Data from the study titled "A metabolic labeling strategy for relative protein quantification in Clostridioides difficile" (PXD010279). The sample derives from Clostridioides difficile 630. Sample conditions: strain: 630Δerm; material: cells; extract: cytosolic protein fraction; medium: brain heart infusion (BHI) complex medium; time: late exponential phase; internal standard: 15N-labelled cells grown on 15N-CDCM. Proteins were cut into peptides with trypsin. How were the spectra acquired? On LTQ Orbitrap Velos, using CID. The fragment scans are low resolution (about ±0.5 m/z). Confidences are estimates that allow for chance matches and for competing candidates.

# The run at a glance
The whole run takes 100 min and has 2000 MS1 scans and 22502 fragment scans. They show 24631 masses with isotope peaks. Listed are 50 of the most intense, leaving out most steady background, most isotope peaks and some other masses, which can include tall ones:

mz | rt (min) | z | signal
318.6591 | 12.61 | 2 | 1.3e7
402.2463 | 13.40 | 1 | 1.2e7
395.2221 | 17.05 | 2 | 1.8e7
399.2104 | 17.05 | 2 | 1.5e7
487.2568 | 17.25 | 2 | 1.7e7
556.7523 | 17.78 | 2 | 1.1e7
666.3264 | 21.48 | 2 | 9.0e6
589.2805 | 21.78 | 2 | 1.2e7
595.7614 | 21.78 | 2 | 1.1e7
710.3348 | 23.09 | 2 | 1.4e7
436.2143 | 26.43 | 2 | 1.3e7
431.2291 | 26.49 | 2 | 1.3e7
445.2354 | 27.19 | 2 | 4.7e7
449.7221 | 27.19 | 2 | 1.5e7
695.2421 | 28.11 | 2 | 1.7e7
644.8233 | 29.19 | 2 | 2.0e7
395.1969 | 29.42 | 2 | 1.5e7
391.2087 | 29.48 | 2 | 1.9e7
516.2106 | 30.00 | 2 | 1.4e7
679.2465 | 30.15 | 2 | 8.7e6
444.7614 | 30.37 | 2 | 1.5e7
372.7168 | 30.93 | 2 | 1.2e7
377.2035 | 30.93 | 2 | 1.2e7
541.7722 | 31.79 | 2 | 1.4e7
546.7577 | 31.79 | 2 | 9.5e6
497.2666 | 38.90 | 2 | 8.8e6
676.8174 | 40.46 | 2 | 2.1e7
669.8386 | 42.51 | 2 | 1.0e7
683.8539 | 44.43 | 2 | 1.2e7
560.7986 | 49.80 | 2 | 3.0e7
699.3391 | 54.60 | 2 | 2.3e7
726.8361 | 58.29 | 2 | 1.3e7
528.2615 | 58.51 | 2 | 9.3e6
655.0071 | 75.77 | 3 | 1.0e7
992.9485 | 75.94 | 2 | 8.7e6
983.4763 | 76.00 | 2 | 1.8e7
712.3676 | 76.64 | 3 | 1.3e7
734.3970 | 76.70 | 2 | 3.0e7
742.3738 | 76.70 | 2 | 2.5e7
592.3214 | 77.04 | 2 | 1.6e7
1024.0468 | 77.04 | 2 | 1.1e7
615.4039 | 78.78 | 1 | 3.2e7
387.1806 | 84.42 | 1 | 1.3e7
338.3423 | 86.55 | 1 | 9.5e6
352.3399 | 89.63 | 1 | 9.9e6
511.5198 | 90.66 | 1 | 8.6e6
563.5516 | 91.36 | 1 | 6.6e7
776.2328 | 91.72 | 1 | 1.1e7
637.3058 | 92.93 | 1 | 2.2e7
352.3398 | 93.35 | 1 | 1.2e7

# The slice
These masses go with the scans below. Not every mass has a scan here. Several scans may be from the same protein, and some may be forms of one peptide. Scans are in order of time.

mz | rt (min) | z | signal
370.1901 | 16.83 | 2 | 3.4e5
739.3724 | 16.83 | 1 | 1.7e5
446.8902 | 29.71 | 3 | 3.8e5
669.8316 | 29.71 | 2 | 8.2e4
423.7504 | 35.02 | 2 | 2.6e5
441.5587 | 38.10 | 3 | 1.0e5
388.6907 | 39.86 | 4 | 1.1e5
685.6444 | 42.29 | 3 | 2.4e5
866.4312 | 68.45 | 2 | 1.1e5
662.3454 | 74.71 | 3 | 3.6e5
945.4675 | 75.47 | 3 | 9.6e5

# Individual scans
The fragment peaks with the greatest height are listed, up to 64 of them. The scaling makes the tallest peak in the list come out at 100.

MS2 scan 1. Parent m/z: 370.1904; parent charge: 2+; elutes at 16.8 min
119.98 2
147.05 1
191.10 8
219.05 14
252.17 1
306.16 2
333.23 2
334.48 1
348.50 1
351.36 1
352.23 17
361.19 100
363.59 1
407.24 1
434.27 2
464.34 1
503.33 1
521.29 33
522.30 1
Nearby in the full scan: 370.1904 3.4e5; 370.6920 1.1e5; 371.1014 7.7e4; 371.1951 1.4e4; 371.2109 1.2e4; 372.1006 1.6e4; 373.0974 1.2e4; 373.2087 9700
ID: AFSTTGR
ID confidence: secure, 98%
Fragment matches:
191.10,a2
219.05,b2
333.23,y3
361.19,precursor-H2O++
407.24,b4
434.27,y4
521.29,y5
522.30,y5 iso1

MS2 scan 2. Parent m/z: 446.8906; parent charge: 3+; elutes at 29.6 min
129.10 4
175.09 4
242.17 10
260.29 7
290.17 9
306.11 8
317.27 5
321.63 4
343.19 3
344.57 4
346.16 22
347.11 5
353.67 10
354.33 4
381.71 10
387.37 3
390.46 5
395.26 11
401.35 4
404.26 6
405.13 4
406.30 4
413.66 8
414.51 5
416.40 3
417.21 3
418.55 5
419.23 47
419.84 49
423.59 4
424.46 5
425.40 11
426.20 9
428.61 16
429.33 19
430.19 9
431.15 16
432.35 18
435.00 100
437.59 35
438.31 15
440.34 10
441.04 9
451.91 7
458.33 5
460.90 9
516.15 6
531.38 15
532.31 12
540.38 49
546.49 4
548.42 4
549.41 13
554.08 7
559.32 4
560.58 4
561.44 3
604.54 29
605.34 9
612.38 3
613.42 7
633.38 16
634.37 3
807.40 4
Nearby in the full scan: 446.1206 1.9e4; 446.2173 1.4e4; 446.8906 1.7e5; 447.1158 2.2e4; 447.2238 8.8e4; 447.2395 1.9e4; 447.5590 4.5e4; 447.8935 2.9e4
ID: LKTDTM[Oxidation]TLEDR
ID confidence: secure, 99%
Fragment matches:
175.09,y1
242.17,b2
290.17,y2
317.27,y5++
343.19,b3
353.67,b6++
381.71,y6-H2O++
395.26,b7-H2O++
404.26,b7++
419.23,y3
432.35,y7-H2O++
440.34,b4-H2O
458.33,b4
460.90,b8++
540.38,y9-H2O++
549.41,y9++
559.32,b5
604.54,y10-H2O++
613.42,y10++
633.38,y5
634.37,y5 iso1
807.40,b7

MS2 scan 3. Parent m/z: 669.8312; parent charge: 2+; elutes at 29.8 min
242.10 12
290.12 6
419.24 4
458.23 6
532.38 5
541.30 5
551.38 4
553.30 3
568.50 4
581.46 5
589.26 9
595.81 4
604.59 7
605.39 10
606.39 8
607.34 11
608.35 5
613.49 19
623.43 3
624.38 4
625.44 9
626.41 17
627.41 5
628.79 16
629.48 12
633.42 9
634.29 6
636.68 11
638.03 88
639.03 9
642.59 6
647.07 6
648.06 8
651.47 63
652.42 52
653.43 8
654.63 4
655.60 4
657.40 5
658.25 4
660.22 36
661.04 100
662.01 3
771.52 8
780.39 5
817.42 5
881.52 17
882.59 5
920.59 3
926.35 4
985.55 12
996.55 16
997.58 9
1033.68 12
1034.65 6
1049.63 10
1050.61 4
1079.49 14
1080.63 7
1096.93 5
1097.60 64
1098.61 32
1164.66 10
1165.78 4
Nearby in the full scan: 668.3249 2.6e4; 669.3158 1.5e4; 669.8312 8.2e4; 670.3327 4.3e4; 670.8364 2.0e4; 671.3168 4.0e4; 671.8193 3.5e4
The same neutral mass as scan 2, in a different charge state and at about the same time. The peaks in common include that scan's b4, y2, y3, y5 and y10++.
ID: LKTDTM[Oxidation]TLEDR
ID confidence: secure, 99%
Fragment matches:
290.12,y2
419.24,y3
458.23,b4
532.38,y4
613.49,y10++
633.42,y5
661.04,precursor-H2O++
780.39,y6
881.52,y7
882.59,y7 iso1
920.59,b8
996.55,y8
997.58,y8 iso1
1049.63,b9
1050.61,b9 iso1
1079.49,y9-H2O
1097.60,y9
1098.61,y9 iso1
1164.66,b10
1165.78,b10 iso1

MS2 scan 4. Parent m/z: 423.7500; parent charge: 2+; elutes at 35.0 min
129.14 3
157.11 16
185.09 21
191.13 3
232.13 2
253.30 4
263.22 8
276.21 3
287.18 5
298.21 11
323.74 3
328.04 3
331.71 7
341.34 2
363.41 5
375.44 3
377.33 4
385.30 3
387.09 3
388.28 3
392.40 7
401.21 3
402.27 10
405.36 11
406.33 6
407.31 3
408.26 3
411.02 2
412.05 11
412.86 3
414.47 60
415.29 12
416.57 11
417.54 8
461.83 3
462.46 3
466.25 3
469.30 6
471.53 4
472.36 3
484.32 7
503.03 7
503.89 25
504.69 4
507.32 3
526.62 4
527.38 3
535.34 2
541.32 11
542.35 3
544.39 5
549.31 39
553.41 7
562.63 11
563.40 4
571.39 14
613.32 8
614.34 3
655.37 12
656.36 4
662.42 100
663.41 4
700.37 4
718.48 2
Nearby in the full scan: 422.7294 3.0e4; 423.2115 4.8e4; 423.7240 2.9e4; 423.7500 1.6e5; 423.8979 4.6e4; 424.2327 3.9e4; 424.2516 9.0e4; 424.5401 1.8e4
ID: ALISVTDK
ID confidence: secure, 99%
Fragment matches:
129.14,y1-H2O
157.11,a2
185.09,b2
298.21,b3
385.30,b4
414.47,precursor-H2O++
466.25,b5-H2O
484.32,b5
549.31,y5
662.42,y6
663.41,y6 iso1
700.37,b7

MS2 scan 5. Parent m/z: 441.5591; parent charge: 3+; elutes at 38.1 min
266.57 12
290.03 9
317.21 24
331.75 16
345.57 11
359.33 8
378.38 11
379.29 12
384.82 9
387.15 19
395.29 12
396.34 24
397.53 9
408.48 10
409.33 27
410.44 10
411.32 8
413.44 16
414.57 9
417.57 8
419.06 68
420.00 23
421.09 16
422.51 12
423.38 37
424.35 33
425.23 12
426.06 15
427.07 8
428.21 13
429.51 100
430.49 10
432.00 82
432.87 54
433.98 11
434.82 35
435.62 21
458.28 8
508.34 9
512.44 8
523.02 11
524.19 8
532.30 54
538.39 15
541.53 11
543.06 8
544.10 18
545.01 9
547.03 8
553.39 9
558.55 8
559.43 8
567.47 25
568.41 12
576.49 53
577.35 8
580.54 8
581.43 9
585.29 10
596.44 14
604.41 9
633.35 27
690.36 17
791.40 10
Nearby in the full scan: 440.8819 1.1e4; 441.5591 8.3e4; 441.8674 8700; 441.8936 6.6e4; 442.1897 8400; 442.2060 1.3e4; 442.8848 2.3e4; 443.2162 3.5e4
Compared with scan 3, the neutral mass is about 15.99 Da lighter. The peaks in common include that scan's b4, y2, y3, y4 and y5.
ID: LKTDTMTLEDR
ID confidence: secure, 99%
Fragment matches:
290.03,y2
317.21,y5++
396.34,b7++
419.06,y3
420.00,y3 iso1
458.28,b4
532.30,y4
541.53,y9++
633.35,y5
690.36,b6
791.40,b7

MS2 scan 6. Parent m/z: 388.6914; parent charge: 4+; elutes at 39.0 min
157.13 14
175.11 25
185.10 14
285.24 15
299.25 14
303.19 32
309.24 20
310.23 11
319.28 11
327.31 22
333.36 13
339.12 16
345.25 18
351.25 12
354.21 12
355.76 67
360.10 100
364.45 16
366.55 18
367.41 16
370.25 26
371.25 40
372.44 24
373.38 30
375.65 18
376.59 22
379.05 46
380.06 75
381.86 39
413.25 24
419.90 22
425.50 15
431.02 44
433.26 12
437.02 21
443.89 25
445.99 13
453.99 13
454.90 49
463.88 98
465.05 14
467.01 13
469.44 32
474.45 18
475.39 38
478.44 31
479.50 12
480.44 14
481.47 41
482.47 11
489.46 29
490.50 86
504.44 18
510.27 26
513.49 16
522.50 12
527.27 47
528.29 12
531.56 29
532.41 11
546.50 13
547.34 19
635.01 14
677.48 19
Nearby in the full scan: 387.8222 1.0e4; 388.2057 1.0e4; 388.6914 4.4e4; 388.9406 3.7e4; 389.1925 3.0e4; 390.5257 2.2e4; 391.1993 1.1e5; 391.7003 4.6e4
ID: DKESHVETVNEHK
ID confidence: secure, 99%
Fragment matches:
345.25,a3
364.45,y6++
413.25,y3 or b7++
463.88,b8++
469.44,b12+++ or y8-H2O++
478.44,y8++
513.49,b9++
527.27,y4
528.29,y4 iso1
635.01,b11++

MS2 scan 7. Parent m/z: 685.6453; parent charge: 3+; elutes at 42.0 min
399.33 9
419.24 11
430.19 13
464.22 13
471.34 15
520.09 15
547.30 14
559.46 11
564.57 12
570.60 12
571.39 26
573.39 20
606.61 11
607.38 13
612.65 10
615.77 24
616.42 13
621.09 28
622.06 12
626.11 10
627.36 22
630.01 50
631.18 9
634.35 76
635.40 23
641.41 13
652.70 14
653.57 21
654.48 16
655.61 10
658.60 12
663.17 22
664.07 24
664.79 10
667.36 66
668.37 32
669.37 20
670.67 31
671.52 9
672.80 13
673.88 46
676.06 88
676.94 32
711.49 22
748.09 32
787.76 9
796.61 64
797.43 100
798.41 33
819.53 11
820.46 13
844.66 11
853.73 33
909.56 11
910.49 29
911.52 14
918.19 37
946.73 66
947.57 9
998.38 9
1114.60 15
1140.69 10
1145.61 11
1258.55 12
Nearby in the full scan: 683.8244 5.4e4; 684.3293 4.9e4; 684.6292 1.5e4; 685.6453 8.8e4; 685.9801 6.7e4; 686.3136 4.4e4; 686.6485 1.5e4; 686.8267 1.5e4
ID: YGENPHQN[Deamidated]GFLYSQSNAK
ID confidence: probable, 95%
Fragment matches:
399.33,y7++
419.24,y4
464.22,b4
471.34,b8++
547.30,y5
573.39,b10++
612.65,y16+++
615.77,y11++
616.42,y6-H2O
630.01,b11++
634.35,y6
635.40,y6 iso1
711.49,b12++
748.09,y13++
796.61,y14++
797.43,y7
798.41,y7 iso1
853.73,y15++
910.49,y8
911.52,y8 iso1
918.19,y16++
946.73,y17++
998.38,b9
1114.60,y10
1145.61,b10
1258.55,b11

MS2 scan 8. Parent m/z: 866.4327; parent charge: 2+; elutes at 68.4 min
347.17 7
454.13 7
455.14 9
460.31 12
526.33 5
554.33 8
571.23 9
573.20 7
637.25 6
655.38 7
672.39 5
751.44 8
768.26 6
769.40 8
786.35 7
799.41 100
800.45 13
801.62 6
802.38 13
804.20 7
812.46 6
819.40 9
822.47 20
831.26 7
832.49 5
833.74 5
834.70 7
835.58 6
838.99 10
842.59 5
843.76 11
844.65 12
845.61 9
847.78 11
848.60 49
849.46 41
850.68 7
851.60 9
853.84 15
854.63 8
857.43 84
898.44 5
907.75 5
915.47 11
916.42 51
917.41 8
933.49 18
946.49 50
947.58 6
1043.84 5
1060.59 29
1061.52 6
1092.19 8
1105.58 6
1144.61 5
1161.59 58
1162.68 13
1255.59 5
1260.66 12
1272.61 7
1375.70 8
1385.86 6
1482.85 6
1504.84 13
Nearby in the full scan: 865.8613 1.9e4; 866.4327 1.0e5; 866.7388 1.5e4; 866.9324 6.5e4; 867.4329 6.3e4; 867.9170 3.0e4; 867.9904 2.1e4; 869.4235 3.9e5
ID: QVEDVTNFPEILDGR
ID confidence: secure, 99%
Fragment matches:
347.17,y3
454.13,b4-H2O
455.14,b4-NH3
460.31,y4
554.33,b5-NH3
571.23,b5
573.20,y5
655.38,b6-NH3
672.39,b6
768.26,b7-H2O
769.40,b7-NH3
786.35,b7
799.41,y7
800.45,y7 iso1
802.38,y14++
857.43,precursor-H2O++
915.47,b8-H2O
916.42,b8-NH3
917.41,b8-NH3 iso1
933.49,b8
946.49,y8
947.58,y8 iso1
1060.59,y9
1061.52,y9 iso1
1144.61,y10-NH3
1161.59,y10
1162.68,y10 iso1
1255.59,b11-NH3
1260.66,y11
1272.61,b11
1375.70,y12
1482.85,b13-H2O
1504.84,y13

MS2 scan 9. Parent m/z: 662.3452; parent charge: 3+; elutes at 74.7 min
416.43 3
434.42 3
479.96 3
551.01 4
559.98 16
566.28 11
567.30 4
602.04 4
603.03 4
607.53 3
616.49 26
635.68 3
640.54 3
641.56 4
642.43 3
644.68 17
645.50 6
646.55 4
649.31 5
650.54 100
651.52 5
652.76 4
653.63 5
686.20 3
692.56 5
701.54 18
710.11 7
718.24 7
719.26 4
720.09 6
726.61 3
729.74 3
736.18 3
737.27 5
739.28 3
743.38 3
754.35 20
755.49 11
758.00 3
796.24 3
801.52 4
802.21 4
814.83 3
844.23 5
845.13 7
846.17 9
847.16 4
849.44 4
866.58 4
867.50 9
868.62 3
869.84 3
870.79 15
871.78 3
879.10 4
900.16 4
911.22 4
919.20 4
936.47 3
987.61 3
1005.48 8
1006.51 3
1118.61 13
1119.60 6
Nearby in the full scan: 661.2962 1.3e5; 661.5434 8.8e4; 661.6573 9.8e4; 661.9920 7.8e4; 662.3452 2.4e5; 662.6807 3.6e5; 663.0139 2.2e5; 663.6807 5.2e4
ID: ELNKLDYEIISTGNTFK
ID confidence: secure, 99%
Fragment matches:
559.98,b9++
566.28,y5
567.30,y5 iso1
616.49,b10++
649.31,y6-H2O
701.54,b12-H2O++
754.35,y7
755.49,y7 iso1
867.50,y8
868.62,y8 iso1
1005.48,b8
1006.51,b8 iso1
1118.61,b9
1119.60,b9 iso1

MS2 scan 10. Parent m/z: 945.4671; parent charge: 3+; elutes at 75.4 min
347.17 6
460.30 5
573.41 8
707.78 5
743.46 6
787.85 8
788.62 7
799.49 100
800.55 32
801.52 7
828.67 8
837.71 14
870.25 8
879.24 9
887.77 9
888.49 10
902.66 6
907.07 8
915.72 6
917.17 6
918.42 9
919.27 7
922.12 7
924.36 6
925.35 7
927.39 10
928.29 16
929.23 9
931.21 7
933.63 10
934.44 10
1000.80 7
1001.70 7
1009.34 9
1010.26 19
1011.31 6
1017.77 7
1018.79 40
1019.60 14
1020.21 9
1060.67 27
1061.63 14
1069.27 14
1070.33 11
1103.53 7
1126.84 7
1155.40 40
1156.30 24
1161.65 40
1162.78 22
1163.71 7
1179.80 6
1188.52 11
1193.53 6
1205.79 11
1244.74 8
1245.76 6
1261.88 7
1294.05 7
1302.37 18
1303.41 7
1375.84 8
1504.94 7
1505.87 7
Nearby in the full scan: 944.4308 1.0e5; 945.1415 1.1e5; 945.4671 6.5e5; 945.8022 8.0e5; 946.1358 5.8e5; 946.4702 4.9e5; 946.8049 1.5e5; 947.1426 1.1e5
Compared with scan 8, the neutral mass is about 1102.53 Da heavier. Shared peaks include scan 8's y3, y4, y5, y7, y9, y10, y12 and y13.
ID: TLKEN[Deamidated]GVNVM[Oxidation]QVEDVTNFPEILDGR
ID confidence: probable, 85%
Not ruled out: none of these, outside chance, 15%
Fragment matches:
347.17,y3
460.30,y4
573.41,y5
743.46,b7
787.85,b14++
799.49,y7
800.55,y7 iso1
828.67,b15-H2O++
837.71,b15++
879.24,b16-H2O++
1018.79,b18++
1060.67,y9
1061.63,y9 iso1
1103.53,b10
1161.65,y10
1162.78,y10 iso1
1188.52,b21++
1244.74,b22++
1302.37,b23++
1375.84,y12
1504.94,y13
1505.87,y13 iso1

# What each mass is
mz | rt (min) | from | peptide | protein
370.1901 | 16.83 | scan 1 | AFSTTGR | purH
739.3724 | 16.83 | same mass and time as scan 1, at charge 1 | AFSTTGR | purH
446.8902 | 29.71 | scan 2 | LKTDTM[Oxidation]TLEDR | purH
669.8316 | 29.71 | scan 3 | LKTDTM[Oxidation]TLEDR | purH
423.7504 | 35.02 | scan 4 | ALISVTDK | purH
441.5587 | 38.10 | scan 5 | LKTDTMTLEDR | purH
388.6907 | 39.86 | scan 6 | DKESHVETVNEHK | purH
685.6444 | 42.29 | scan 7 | YGENPHQN[Deamidated]GFLYSQSNAK | purH
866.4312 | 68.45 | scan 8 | QVEDVTNFPEILDGR | purH
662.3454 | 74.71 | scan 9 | ELNKLDYEIISTGNTFK | purH
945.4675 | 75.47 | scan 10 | TLKEN[Deamidated]GVNVM[Oxidation]QVEDVTNFPEILDGR | purH

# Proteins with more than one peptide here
- Scans 1, 2, 3, 4, 5, 6, 7, 8, 9 and 10: 8 peptides of Bifunctional purine biosynthesis protein PurH (purH, Q18CW0). These scans cover residues 5-12, 21-62, 79-91, 156-166, 173-179 and 212-229 of its 510 residues.